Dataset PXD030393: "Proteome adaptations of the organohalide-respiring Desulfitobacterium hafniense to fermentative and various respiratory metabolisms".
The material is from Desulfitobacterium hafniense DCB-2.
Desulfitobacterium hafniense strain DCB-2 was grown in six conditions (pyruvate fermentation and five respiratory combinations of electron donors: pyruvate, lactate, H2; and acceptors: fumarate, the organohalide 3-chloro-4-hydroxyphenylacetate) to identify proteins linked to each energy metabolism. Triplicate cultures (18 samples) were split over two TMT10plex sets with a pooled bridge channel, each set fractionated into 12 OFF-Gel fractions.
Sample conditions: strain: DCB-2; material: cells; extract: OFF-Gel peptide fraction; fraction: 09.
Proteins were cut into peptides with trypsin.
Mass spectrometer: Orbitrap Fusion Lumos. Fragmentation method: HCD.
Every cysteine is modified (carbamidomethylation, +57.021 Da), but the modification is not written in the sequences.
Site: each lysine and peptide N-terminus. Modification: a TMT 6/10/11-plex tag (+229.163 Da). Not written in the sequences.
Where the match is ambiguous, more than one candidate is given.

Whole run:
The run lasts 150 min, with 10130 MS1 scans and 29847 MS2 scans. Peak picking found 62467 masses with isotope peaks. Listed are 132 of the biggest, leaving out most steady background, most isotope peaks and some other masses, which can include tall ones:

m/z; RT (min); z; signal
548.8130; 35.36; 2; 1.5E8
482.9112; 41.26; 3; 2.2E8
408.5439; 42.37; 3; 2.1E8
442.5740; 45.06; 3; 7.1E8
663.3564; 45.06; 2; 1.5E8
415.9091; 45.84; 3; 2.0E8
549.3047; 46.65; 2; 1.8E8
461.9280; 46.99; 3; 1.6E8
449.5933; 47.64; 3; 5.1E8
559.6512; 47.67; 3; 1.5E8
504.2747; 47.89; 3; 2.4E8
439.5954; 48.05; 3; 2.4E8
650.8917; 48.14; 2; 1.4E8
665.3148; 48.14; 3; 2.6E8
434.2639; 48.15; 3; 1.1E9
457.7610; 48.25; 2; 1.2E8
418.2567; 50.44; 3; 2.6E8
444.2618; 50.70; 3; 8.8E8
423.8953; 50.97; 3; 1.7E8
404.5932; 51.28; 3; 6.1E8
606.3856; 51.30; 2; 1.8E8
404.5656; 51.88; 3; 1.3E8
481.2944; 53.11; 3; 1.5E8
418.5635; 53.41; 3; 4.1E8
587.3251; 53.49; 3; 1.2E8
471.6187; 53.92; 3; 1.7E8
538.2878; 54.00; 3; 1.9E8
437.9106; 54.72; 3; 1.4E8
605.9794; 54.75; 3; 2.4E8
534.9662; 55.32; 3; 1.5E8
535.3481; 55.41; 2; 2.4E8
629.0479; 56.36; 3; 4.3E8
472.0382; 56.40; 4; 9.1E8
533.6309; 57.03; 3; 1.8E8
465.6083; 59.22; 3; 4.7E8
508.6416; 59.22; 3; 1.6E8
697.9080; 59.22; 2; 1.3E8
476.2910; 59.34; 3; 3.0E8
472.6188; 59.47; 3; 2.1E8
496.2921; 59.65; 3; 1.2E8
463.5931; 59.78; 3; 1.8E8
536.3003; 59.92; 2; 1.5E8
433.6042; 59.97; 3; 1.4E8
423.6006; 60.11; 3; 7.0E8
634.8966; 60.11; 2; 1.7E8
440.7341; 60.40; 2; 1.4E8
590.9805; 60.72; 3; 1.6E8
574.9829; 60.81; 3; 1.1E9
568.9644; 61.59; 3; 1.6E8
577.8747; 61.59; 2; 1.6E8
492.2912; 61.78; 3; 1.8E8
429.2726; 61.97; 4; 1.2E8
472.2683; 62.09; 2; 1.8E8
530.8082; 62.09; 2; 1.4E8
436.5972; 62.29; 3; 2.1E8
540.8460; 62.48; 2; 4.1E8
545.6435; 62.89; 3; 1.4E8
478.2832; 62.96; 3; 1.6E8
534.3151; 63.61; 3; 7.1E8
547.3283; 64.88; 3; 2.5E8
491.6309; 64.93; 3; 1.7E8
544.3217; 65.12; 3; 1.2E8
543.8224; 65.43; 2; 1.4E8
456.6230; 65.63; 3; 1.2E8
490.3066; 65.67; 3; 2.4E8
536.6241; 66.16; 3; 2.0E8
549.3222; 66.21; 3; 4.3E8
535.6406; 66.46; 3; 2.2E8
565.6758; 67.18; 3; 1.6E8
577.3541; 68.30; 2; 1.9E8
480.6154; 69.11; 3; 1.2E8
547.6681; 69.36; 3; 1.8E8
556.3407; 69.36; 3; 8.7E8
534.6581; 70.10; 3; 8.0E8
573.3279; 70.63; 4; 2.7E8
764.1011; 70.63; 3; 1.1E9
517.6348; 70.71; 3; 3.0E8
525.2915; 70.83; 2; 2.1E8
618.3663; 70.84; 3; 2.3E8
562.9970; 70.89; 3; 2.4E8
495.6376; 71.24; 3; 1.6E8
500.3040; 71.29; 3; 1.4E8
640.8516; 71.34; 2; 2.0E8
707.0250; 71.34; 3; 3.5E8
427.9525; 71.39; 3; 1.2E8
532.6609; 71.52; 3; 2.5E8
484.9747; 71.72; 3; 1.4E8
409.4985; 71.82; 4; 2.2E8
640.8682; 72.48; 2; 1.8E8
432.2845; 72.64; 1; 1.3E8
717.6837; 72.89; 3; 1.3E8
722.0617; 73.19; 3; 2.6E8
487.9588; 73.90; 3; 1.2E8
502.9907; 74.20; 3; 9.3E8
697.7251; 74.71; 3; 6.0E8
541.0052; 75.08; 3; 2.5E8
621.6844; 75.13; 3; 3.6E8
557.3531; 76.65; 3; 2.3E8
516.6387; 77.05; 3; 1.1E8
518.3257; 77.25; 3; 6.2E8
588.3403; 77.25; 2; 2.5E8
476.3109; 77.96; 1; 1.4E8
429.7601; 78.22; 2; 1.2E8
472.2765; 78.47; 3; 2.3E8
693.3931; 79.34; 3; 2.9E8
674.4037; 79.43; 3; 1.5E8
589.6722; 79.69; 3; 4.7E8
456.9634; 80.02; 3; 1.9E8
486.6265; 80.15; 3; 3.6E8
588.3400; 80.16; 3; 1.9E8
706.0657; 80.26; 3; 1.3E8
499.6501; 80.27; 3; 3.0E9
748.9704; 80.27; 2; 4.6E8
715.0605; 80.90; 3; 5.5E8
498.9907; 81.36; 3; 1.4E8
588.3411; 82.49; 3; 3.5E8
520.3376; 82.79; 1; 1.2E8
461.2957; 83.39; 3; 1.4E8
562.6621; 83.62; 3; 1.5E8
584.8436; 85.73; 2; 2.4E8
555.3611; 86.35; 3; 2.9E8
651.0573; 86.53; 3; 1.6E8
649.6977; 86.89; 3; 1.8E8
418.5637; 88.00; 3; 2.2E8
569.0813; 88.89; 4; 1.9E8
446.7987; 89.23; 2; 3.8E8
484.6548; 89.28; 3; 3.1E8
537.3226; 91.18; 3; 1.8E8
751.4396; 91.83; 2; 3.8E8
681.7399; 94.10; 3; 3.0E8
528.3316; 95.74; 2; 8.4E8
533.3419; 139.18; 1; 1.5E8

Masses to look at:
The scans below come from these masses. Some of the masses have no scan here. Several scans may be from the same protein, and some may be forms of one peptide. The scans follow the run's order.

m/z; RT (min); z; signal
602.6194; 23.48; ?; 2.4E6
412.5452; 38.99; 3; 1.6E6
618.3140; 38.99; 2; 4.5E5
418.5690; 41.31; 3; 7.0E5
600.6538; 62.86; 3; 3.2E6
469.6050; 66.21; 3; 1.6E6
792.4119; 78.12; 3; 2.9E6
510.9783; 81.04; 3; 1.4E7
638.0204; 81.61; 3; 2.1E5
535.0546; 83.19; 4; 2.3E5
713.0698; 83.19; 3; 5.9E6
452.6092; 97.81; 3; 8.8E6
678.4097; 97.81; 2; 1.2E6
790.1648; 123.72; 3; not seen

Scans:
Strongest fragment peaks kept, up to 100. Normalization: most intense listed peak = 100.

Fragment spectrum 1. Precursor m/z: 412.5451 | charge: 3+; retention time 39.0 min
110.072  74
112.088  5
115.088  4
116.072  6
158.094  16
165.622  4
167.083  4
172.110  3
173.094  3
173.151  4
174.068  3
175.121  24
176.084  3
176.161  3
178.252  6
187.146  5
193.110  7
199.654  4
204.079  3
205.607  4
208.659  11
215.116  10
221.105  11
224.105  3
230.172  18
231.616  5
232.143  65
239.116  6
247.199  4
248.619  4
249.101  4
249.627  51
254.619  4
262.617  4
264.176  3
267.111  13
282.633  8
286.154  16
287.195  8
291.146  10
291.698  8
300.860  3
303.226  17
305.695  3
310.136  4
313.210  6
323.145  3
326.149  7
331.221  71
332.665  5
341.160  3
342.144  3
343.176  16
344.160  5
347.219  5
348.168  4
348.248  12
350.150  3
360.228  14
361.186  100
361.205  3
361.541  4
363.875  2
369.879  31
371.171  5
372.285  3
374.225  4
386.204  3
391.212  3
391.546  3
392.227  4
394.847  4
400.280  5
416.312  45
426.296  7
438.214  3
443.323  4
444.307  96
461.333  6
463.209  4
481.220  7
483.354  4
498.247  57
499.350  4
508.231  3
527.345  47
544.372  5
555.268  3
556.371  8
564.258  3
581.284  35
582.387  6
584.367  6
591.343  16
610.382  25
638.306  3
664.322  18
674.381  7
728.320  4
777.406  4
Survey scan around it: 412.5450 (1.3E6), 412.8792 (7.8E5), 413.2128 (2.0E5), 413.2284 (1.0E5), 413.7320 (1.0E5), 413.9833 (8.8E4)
Suggested sequence: TIM[+15.9949]M[+15.9949]HEGR
Confidence: 0.99
Protein: ABC transporter related (Dhaf_2830, B8FXD5)
Ions assigned: 110.072 -> Imm-H, 112.088 -> Imm-R-NH3, 158.094 -> y1-NH3, 175.121 -> y1, 215.116 -> y2-NH3, 230.172 -> cleaved tag, 232.143 -> y2, 239.116 -> int(HE-CO), 249.101 -> int(HE-H2O), 249.627 -> y4^2, 267.111 -> int(HE), 291.146 -> y5-CH4SO^2, 303.226 -> a1, 323.145 -> y5^2, 331.221 -> b1, 343.176 -> y3-H2O, 344.160 -> y3-NH3, 361.186 -> y3, 391.212 -> parent-CH4SO^3, 391.546 -> parent-CH4SO^3 isotope, 416.312 -> a2, 426.296 -> b2-H2O, 444.307 -> b2, 481.220 -> y4-NH3, 498.247 -> y4, 527.345 -> b3-CH4SO, 581.284 -> y5-CH4SO, 591.343 -> b3, 674.381 -> b4-CH4SO, 728.320 -> y6-CH4SO

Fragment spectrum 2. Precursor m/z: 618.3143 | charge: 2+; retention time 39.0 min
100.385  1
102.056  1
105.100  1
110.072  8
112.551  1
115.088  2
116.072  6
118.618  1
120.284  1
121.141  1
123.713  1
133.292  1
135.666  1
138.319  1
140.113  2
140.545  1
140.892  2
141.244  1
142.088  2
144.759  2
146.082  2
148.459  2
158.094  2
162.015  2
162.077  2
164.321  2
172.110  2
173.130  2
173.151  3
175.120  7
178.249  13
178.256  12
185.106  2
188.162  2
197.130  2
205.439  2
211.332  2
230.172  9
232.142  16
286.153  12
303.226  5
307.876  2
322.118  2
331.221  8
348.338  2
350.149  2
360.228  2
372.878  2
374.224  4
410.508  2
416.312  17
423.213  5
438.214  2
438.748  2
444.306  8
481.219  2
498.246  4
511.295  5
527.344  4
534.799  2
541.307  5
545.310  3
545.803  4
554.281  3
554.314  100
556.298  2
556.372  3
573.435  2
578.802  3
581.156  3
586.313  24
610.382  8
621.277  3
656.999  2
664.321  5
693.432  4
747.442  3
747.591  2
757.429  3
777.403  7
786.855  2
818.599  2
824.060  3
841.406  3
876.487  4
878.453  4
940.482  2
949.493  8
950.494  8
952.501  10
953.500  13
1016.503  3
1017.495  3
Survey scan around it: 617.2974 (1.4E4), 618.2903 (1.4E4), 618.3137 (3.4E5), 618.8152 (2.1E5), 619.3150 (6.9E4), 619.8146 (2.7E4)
Same neutral mass as scan 1, at another charge and at about the same time. The peaks in common include scan 1's b1, b2, y1, y2 and y4.
Suggested sequence: TIM[+15.9949]M[+15.9949]HEGR
Confidence: 0.99
Protein: ABC transporter related (Dhaf_2830, B8FXD5)
Ions assigned: 102.056 -> Imm-E, 110.072 -> Imm-H, 158.094 -> y1-NH3, 175.120 -> y1, 230.172 -> cleaved tag, 232.142 -> y2, 303.226 -> a1, 331.221 -> b1, 416.312 -> a2, 444.306 -> b2, 481.219 -> y4-NH3, 498.246 -> y4, 527.344 -> b3-CH4SO, 586.313 -> parent-CH4SO^2, 841.406 -> y7-CH4SO, 940.482 -> b6-CH4SO

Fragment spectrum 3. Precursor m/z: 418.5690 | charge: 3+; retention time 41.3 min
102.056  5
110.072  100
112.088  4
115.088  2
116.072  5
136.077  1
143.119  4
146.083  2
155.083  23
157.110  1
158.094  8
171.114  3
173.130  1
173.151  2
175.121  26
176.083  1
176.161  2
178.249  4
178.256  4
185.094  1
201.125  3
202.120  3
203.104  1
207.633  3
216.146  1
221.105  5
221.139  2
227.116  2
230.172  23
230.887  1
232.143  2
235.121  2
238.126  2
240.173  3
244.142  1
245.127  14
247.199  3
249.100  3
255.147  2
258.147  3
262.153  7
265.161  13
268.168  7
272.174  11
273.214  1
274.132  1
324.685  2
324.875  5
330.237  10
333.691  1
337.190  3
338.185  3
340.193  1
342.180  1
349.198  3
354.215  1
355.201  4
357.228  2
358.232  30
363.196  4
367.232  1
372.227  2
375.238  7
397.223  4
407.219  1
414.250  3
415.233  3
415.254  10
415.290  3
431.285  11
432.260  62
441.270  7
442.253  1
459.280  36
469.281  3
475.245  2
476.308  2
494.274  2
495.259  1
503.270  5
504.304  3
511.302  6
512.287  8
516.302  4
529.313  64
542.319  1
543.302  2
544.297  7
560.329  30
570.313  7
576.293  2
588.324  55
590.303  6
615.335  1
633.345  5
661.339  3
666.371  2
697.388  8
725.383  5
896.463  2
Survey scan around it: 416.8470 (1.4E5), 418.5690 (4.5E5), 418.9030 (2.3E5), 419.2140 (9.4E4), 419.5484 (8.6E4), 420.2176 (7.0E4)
Suggested sequence: QTEHPGISR
Confidence: 0.99
Protein: Acetolactate synthase small subunit (Dhaf_2483, B8FU97)
Ions assigned: 102.056 -> Imm-E, 110.072 -> Imm-H, 112.088 -> Imm-R-NH3, 143.119 -> int(GI-CO), 155.083 -> int(PG), 157.110 -> y1-H2O, 158.094 -> y1-NH3, 171.114 -> int(GI), 173.130 -> int(IS-CO), 175.121 -> y1, 201.125 -> int(IS), 230.172 -> cleaved tag, 235.121 -> int(HP), 244.142 -> y2-H2O, 245.127 -> y2-NH3, 258.147 -> int(GIS), 262.153 -> y2, 265.161 -> y5^2, 268.168 -> int(PGI), 324.685 -> y6-H2O^2, 330.237 -> a1, 333.691 -> y6^2, 355.201 -> int(PGIS), 357.228 -> y3-H2O, 358.232 -> b1, 363.196 -> b4^2, 375.238 -> y3, 414.250 -> y4-H2O, 415.233 -> y4-NH3, 431.285 -> a2, 432.260 -> y4, 441.270 -> b2-H2O, 442.253 -> b2-NH3, 459.280 -> b2, 511.302 -> y5-H2O, 512.287 -> y5-NH3, 529.313 -> y5, 560.329 -> a3, 570.313 -> b3-H2O, 588.324 -> b3, 666.371 -> y6, 697.388 -> a4, 725.383 -> b4, 896.463 -> y8

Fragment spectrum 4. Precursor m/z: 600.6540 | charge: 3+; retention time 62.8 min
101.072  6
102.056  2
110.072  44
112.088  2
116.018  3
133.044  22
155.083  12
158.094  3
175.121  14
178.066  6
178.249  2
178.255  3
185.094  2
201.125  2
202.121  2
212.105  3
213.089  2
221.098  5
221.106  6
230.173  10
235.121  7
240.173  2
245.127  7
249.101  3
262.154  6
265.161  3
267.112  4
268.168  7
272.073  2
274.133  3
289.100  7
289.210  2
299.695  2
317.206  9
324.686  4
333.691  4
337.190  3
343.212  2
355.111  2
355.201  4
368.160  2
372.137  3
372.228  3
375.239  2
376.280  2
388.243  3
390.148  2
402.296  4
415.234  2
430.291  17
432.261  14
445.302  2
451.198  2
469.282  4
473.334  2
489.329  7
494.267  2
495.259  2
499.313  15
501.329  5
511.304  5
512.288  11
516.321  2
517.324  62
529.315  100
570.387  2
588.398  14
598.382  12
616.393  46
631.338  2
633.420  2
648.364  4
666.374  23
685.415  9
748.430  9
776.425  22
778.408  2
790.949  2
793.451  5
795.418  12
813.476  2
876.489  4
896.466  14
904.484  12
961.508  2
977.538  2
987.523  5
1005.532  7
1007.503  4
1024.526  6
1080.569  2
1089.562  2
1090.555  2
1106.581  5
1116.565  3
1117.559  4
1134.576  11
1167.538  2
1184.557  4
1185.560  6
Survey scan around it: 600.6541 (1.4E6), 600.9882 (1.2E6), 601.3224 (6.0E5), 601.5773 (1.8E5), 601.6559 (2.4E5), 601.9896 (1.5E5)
Relative to scan 3, this peptide measures about 546.25 Da heavier. Shared peaks include scan 3's y2, y3, y4, y5, y5^2, y6, y6^2 and y8. Moved by the same mass: that scan's b1 to 904.484 (b6 here), b2 to 1005.532 (b7 here), b3 to 1134.576 (b8 here).
Suggested sequence: SLSVCQTEHPGISR
Confidence: 0.99
Protein: Acetolactate synthase small subunit (Dhaf_2483, B8FU97)
Ions assigned: 101.072 -> Imm-Q, 102.056 -> Imm-E, 110.072 -> Imm-H, 112.088 -> Imm-R-NH3, 133.044 -> Imm-C(cam), 155.083 -> int(PG), 158.094 -> y1-NH3, 175.121 -> y1, 201.125 -> int(LS), 230.173 -> cleaved tag, 235.121 -> int(HP), 245.127 -> y2-NH3, 249.101 -> int(EH-H2O), 262.154 -> y2, 265.161 -> y5^2, 267.112 -> int(EH), 268.168 -> int(PGI), 289.100 -> int(CQ), 289.210 -> a1, 317.206 -> b1, 324.686 -> y6-H2O^2, 333.691 -> y6^2, 355.201 -> int(PGIS), 368.160 -> int(TEH), 372.137 -> int(CQT-H2O), 375.239 -> y3, 390.148 -> int(CQT), 402.296 -> a2, 415.234 -> y4-NH3, 430.291 -> b2, 432.261 -> y4, 489.329 -> a3, 499.313 -> b3-H2O, 511.304 -> y5-H2O, 512.288 -> y5-NH3, 517.324 -> b3, 529.315 -> y5, 588.398 -> a4, 598.382 -> b4-H2O, 616.393 -> b4, 648.364 -> y6-H2O, 666.374 -> y6, 748.430 -> a5, 776.425 -> b5, 795.418 -> y7, 876.489 -> a6, 896.466 -> y8, 904.484 -> b6, 977.538 -> a7, 987.523 -> b7-H2O, 1005.532 -> b7, 1007.503 -> y9-NH3, 1024.526 -> y9, 1106.581 -> a8, 1116.565 -> b8-H2O, 1117.559 -> b8-NH3, 1134.576 -> b8, 1167.538 -> y10-NH3, 1184.557 -> y10, 1185.560 -> y10 isotope

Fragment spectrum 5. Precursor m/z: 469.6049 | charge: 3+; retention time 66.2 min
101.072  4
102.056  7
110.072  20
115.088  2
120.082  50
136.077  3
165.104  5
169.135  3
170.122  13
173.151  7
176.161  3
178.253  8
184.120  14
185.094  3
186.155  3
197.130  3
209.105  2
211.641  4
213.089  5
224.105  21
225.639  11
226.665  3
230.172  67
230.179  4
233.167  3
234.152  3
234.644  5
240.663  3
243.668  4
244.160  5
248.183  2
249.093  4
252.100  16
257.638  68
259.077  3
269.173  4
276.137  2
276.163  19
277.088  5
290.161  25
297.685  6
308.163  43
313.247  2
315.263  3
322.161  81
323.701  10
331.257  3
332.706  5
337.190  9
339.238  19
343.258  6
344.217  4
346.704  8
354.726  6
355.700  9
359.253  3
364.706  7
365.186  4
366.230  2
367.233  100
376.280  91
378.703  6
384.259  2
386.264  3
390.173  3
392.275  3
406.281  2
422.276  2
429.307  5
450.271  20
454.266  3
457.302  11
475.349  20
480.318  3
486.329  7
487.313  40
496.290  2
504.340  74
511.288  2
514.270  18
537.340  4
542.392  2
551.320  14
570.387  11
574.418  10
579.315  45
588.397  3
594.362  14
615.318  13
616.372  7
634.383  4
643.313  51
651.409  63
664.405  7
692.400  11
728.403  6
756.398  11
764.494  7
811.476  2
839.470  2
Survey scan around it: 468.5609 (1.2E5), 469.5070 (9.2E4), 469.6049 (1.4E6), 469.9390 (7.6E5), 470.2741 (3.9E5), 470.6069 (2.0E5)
Suggested sequence: HM[+15.9949]ELFQK
Confidence: 0.99
Protein: Transcriptional regulator, MerR family (Dhaf_2028, B8FRF0)
Ions assigned: 101.072 -> Imm-Q, 102.056 -> Imm-E, 110.072 -> Imm-H, 120.082 -> Imm-F, 184.120 -> b1^2, 230.172 -> cleaved tag, 244.160 -> y2-NH3^2, 249.093 -> int(M[+15.9949]E-CO), 257.638 -> b2^2, 259.077 -> int(M[+15.9949]E-H2O), 276.137 -> int(FQ), 277.088 -> int(M[+15.9949]E), 322.161 -> b3^2, 339.238 -> a1, 359.253 -> y1-NH3, 367.233 -> b1, 376.280 -> y1, 378.703 -> b4^2, 390.173 -> int(M[+15.9949]EL), 450.271 -> b2-CH4SO, 486.329 -> y2-H2O, 487.313 -> y2-NH3, 504.340 -> y2, 514.270 -> b2, 579.315 -> b3-CH4SO, 615.318 -> a3, 634.383 -> y3-NH3, 643.313 -> b3, 651.409 -> y3, 692.400 -> b4-CH4SO, 728.403 -> a4, 756.398 -> b4, 764.494 -> y4, 839.470 -> b5-CH4SO

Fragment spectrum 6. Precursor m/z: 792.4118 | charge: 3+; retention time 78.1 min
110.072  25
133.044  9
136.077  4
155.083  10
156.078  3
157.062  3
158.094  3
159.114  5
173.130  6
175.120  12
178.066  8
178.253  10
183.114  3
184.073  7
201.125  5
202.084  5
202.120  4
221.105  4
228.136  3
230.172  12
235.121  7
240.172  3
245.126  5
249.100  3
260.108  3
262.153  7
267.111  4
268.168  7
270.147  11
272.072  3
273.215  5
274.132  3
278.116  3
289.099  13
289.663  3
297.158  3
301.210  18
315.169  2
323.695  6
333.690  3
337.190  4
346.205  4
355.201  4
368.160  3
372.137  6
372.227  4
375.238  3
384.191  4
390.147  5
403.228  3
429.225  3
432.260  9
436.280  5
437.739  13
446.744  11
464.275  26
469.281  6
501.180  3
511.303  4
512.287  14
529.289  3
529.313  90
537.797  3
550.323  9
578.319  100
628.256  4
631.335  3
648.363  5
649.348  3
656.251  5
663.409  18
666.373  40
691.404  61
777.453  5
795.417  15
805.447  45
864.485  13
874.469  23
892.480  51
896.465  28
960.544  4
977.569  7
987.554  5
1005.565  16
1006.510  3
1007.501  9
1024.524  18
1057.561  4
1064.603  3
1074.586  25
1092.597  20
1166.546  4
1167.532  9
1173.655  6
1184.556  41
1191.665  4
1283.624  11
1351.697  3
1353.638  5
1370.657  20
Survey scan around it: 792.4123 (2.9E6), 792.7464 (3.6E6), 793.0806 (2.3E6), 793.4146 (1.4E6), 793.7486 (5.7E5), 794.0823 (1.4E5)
Against scan 4, this peptide measures about 575.27 Da heavier. Shared peaks include that scan's y4, y5, y6, y6^2, y7, y8, y9 and y10. Moved by the same mass: that scan's b1 to 892.480 (b6 here), b2 to 1005.565 (b7 here), b3 to 1092.597 (b8 here), b4 to 1191.665 (b9 here), b5 to 1351.697 (b10 here).
Suggested sequence: AYNINSLSVCQTEHPGISR
Confidence: 0.99
Protein: Acetolactate synthase small subunit (Dhaf_2483, B8FU97)
Ions assigned: 110.072 -> Imm-H, 133.044 -> Imm-C(cam), 136.077 -> Imm-Y, 155.083 -> int(PG), 158.094 -> y1-NH3, 173.130 -> int(SL-CO), 175.120 -> y1, 183.114 -> int(SL-H2O), 184.073 -> int(NS-H2O), 201.125 -> int(SL), 202.084 -> int(NS), 228.136 -> int(NI), 230.172 -> cleaved tag, 235.121 -> int(HP), 245.126 -> y2-NH3, 249.100 -> int(EH-H2O), 260.108 -> int(VC), 262.153 -> y2, 267.111 -> int(EH), 268.168 -> int(PGI), 273.215 -> a1, 278.116 -> int(YN), 289.099 -> int(CQ), 297.158 -> int(INS-H2O), 301.210 -> b1, 315.169 -> int(INS), 333.690 -> y6^2, 355.201 -> int(PGIS), 368.160 -> int(TEH), 372.137 -> int(CQT-H2O), 375.238 -> y3, 390.147 -> int(CQT), 432.260 -> y4, 436.280 -> a2, 464.275 -> b2, 511.303 -> y5-H2O, 512.287 -> y5-NH3, 529.313 -> y5, 550.323 -> a3, 578.319 -> b3, 648.363 -> y6-H2O, 649.348 -> y6-NH3, 663.409 -> a4, 666.373 -> y6, 691.404 -> b4, 777.453 -> a5, 795.417 -> y7, 805.447 -> b5, 864.485 -> a6, 874.469 -> b6-H2O, 892.480 -> b6, 896.465 -> y8, 977.569 -> a7, 987.554 -> b7-H2O, 1005.565 -> b7, 1006.510 -> y9-H2O, 1007.501 -> y9-NH3, 1024.524 -> y9, 1064.603 -> a8, 1074.586 -> b8-H2O, 1092.597 -> b8, 1166.546 -> y10-H2O, 1167.532 -> y10-NH3, 1173.655 -> b9-H2O, 1184.556 -> y10, 1191.665 -> b9, 1283.624 -> y11, 1351.697 -> b10, 1353.638 -> y12-NH3, 1370.657 -> y12

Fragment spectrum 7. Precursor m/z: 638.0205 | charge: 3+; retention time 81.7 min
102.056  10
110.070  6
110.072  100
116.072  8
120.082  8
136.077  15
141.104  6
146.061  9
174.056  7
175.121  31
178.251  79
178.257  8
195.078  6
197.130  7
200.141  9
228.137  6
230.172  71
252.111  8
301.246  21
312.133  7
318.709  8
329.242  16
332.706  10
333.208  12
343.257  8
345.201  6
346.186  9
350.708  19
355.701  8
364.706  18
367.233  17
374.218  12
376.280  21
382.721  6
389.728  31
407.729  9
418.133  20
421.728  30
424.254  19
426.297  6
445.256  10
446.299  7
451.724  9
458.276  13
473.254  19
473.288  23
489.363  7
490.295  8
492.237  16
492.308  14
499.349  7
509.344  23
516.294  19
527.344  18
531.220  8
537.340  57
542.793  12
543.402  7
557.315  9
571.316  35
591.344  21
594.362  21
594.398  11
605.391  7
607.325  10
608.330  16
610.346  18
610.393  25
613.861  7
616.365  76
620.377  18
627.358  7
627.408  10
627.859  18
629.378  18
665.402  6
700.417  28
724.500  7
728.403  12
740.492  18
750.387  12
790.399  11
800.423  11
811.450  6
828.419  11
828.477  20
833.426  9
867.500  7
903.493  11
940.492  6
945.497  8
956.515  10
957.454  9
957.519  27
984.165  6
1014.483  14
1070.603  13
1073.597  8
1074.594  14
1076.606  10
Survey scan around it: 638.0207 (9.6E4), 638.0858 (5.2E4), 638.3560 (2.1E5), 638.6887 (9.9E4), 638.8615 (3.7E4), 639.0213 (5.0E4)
Suggested sequence: M[+15.9949]ITHNLEQALAVGNR
Confidence: 0.99
Protein: ABC transporter related (Dhaf_2830, B8FXD5)
Ions assigned: 102.056 -> Imm-E, 110.072 -> Imm-H, 175.121 -> y1, 228.137 -> int(AVG), 230.172 -> cleaved tag, 346.186 -> y3, 355.701 -> b4-H2O^2, 364.706 -> b4^2, 421.728 -> b5^2, 426.297 -> b2-CH4SO, 445.256 -> y4, 490.295 -> b2, 516.294 -> y5, 527.344 -> b3-CH4SO, 542.793 -> b7^2, 591.344 -> b3, 629.378 -> y6, 700.417 -> y7, 728.403 -> b4, 811.450 -> y8-NH3, 828.477 -> y8, 940.492 -> y9-NH3, 957.519 -> y9, 1070.603 -> y10

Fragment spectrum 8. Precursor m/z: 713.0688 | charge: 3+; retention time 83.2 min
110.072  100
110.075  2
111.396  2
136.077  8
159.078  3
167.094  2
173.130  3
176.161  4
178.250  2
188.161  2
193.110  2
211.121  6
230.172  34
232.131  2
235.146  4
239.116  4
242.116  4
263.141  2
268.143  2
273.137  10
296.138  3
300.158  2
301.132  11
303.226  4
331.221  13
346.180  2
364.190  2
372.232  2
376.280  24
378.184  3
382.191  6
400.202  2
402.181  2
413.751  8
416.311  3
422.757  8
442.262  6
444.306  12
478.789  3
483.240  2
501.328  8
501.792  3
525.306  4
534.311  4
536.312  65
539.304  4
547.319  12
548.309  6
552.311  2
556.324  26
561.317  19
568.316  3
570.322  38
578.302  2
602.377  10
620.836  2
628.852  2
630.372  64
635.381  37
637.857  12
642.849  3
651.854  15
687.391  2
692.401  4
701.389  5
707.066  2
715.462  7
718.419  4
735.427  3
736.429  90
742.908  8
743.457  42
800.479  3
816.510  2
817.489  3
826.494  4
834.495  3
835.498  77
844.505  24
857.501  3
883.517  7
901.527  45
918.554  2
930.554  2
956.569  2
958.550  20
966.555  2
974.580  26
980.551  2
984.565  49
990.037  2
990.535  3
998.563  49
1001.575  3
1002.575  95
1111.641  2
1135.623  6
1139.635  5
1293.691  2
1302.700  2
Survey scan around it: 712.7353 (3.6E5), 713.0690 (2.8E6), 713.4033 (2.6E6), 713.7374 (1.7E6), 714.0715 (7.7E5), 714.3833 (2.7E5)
Suggested sequence: TIGEITGTHYVTVCK
Confidence: 0.99
Protein: Transcriptional regulator, Crp/Fnr family (Dhaf_0714, B8FVZ2)
Ions assigned: 110.072 -> Imm-H, 136.077 -> Imm-Y, 159.078 -> int(TG), 211.121 -> int(TH-CO), 230.172 -> cleaved tag, 235.146 -> int(YV-CO), 239.116 -> int(TH), 263.141 -> int(YV), 273.137 -> int(HY-CO), 296.138 -> int(GTH), 300.158 -> int(IGE), 301.132 -> int(HY), 303.226 -> a1, 331.221 -> b1, 346.180 -> int(YVT-H2O), 364.190 -> int(YVT), 376.280 -> y1, 400.202 -> int(HYV), 402.181 -> int(THY), 416.311 -> a2, 444.306 -> b2, 501.328 -> b3, 536.312 -> y2, 561.317 -> b9-H2O^2, 568.316 -> y7^2, 570.322 -> b9^2, 602.377 -> a4, 630.372 -> b4, 635.381 -> y3, 642.849 -> b10-H2O^2, 651.854 -> b10^2, 701.389 -> b11^2, 707.066 -> parent-H2O^3, 715.462 -> a5, 718.419 -> y4-H2O, 736.429 -> y4, 742.908 -> b12-H2O^2, 743.457 -> b5, 816.510 -> a6, 817.489 -> y5-H2O, 826.494 -> b6-H2O, 835.498 -> y5, 844.505 -> b6, 883.517 -> b7-H2O, 901.527 -> b7, 974.580 -> a8, 980.551 -> y6-H2O, 984.565 -> b8-H2O, 998.563 -> y6, 1002.575 -> b8, 1111.641 -> a9, 1135.623 -> y7, 1139.635 -> b9, 1293.691 -> y9, 1302.700 -> b10

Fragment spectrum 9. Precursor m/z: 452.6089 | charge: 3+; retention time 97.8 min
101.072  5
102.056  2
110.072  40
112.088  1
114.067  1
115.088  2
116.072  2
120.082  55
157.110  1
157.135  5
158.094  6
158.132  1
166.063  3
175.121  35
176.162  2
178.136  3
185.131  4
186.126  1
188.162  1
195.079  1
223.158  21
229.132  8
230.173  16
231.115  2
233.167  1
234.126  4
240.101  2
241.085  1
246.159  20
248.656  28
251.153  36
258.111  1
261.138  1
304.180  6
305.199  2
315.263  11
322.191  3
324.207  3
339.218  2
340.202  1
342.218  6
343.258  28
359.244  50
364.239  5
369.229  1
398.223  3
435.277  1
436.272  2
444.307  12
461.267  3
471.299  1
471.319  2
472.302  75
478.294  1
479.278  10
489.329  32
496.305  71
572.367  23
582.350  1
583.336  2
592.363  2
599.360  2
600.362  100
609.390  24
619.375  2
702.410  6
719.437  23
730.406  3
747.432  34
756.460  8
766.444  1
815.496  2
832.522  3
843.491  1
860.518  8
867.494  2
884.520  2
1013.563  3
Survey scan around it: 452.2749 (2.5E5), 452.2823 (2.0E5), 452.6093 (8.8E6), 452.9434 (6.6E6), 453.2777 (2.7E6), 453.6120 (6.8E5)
Suggested sequence: LEQFLHLAR
Confidence: 0.99
Protein: Transcriptional regulator, Crp/Fnr family (Dhaf_0714, B8FVZ2)
Ions assigned: 101.072 -> Imm-Q, 102.056 -> Imm-E, 110.072 -> Imm-H, 112.088 -> Imm-R-NH3, 120.082 -> Imm-F, 157.110 -> y1-H2O, 157.135 -> int(LA-CO), 158.094 -> y1-NH3, 175.121 -> y1, 185.131 -> int(LA), 223.158 -> int(LH-CO), 229.132 -> y2-NH3, 230.173 -> cleaved tag, 240.101 -> int(EQ-H2O), 246.159 -> y2, 248.656 -> y4^2, 251.153 -> int(LH), 258.111 -> int(EQ), 305.199 -> y5^2, 315.263 -> a1, 322.191 -> int(HLA), 342.218 -> y3-NH3, 343.258 -> b1, 359.244 -> y3, 364.239 -> int(LHL), 398.223 -> int(FLH), 435.277 -> int(LHLA), 444.307 -> a2, 472.302 -> b2, 478.294 -> y4-H2O, 479.278 -> y4-NH3, 496.305 -> y4, 572.367 -> a3, 582.350 -> b3-H2O, 583.336 -> b3-NH3, 592.363 -> y5-NH3, 600.362 -> b3, 609.390 -> y5, 719.437 -> a4, 730.406 -> b4-NH3, 747.432 -> b4, 756.460 -> y6, 832.522 -> a5, 843.491 -> b5-NH3, 860.518 -> b5, 867.494 -> y7-NH3, 884.520 -> y7, 1013.563 -> y8

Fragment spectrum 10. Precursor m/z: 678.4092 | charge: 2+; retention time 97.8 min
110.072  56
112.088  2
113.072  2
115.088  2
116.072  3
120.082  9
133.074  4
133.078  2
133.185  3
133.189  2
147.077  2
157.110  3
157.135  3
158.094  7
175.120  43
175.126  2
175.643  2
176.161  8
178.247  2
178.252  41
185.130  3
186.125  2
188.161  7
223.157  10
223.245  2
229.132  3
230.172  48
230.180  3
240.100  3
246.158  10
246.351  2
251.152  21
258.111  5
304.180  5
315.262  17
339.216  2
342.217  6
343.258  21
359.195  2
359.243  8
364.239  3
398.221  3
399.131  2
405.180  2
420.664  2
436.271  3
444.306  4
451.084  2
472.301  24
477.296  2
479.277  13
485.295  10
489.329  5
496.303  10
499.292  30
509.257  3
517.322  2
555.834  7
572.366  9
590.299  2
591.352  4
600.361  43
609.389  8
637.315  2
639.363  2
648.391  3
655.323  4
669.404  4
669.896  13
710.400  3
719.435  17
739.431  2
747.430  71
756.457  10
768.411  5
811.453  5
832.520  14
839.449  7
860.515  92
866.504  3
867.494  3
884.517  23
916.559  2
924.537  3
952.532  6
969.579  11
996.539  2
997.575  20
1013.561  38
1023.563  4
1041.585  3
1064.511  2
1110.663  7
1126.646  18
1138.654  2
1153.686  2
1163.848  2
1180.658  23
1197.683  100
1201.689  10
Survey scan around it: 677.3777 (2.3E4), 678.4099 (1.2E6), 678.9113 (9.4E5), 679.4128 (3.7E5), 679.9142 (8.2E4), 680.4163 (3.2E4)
The same neutral mass as scan 9, in a different charge state and at about the same time. The peaks in common include scan 9's y1, y2, y3, y4, y5, y6, y7 and y8.
Suggested sequence: LEQFLHLAR
Confidence: 0.99
Protein: Transcriptional regulator, Crp/Fnr family (Dhaf_0714, B8FVZ2)
Ions assigned: 110.072 -> Imm-H, 112.088 -> Imm-R-NH3, 120.082 -> Imm-F, 157.110 -> y1-H2O, 157.135 -> int(LA-CO), 158.094 -> y1-NH3, 175.120 -> y1, 185.130 -> int(LA), 223.157 -> int(LH-CO), 229.132 -> y2-NH3, 230.172 -> cleaved tag, 240.100 -> int(EQ-H2O), 246.158 -> y2, 251.152 -> int(LH), 258.111 -> int(EQ), 315.262 -> a1, 342.217 -> y3-NH3, 343.258 -> b1, 359.243 -> y3, 364.239 -> int(LHL), 398.221 -> int(FLH), 405.180 -> int(EQF), 444.306 -> a2, 472.301 -> b2, 479.277 -> y4-NH3, 496.303 -> y4, 499.292 -> b6^2, 555.834 -> b7^2, 572.366 -> a3, 591.352 -> b8^2, 600.361 -> b3, 609.389 -> y5, 669.404 -> parent-H2O^2, 669.896 -> parent-NH3^2, 719.435 -> a4, 739.431 -> y6-NH3, 747.430 -> b4, 756.457 -> y6, 832.520 -> a5, 860.515 -> b5, 867.494 -> y7-NH3, 884.517 -> y7, 969.579 -> a6, 996.539 -> y8-NH3, 997.575 -> b6, 1013.561 -> y8, 1110.663 -> b7

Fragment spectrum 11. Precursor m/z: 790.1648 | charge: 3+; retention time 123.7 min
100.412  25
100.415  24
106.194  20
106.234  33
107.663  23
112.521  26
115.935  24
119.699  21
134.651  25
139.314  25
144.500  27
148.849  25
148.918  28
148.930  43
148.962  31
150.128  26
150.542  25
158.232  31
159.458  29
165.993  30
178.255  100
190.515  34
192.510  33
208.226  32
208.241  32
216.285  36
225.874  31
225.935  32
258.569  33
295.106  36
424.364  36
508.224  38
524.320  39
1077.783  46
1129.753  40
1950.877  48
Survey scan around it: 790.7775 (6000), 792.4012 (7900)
Suggested sequence: not identified

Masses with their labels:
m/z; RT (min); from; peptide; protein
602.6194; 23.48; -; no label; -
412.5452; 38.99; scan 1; TIM[+15.9949]M[+15.9949]HEGR; ABC transporter related (B8FXD5)
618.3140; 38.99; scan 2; TIM[+15.9949]M[+15.9949]HEGR; ABC transporter related (B8FXD5)
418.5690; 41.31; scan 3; QTEHPGISR; Acetolactate synthase small subunit (B8FU97)
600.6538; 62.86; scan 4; SLSVCQTEHPGISR; Acetolactate synthase small subunit (B8FU97)
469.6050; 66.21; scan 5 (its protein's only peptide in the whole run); HM[+15.9949]ELFQK; Transcriptional regulator, MerR family (B8FRF0) (rests on one peptide)
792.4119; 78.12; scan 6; AYNINSLSVCQTEHPGISR; Acetolactate synthase small subunit (B8FU97)
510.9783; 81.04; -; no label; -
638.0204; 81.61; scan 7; M[+15.9949]ITHNLEQALAVGNR; ABC transporter related (B8FXD5)
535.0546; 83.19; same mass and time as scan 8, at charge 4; TIGEITGTHYVTVCK; Transcriptional regulator, Crp/Fnr family (B8FVZ2)
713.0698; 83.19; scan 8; TIGEITGTHYVTVCK; Transcriptional regulator, Crp/Fnr family (B8FVZ2)
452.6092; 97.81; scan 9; LEQFLHLAR; Transcriptional regulator, Crp/Fnr family (B8FVZ2)
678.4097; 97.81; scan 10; LEQFLHLAR; Transcriptional regulator, Crp/Fnr family (B8FVZ2)
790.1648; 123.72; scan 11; no label; -

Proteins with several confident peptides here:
- Scans 1, 2 and 7: 2 peptides of ABC transporter related (Dhaf_2830, B8FXD5). These scans cover residues 204-226 of its 267 residues.
- Scans 3, 4 and 6: 3 peptides of Acetolactate synthase small subunit (Dhaf_2483, B8FU97). These scans cover residues 27-45 of its 159 residues.
- Scans 8, 9 and 10: 2 peptides of Transcriptional regulator, Crp/Fnr family (Dhaf_0714, B8FVZ2). These scans cover residues 24-32 and 182-196 of its 232 residues.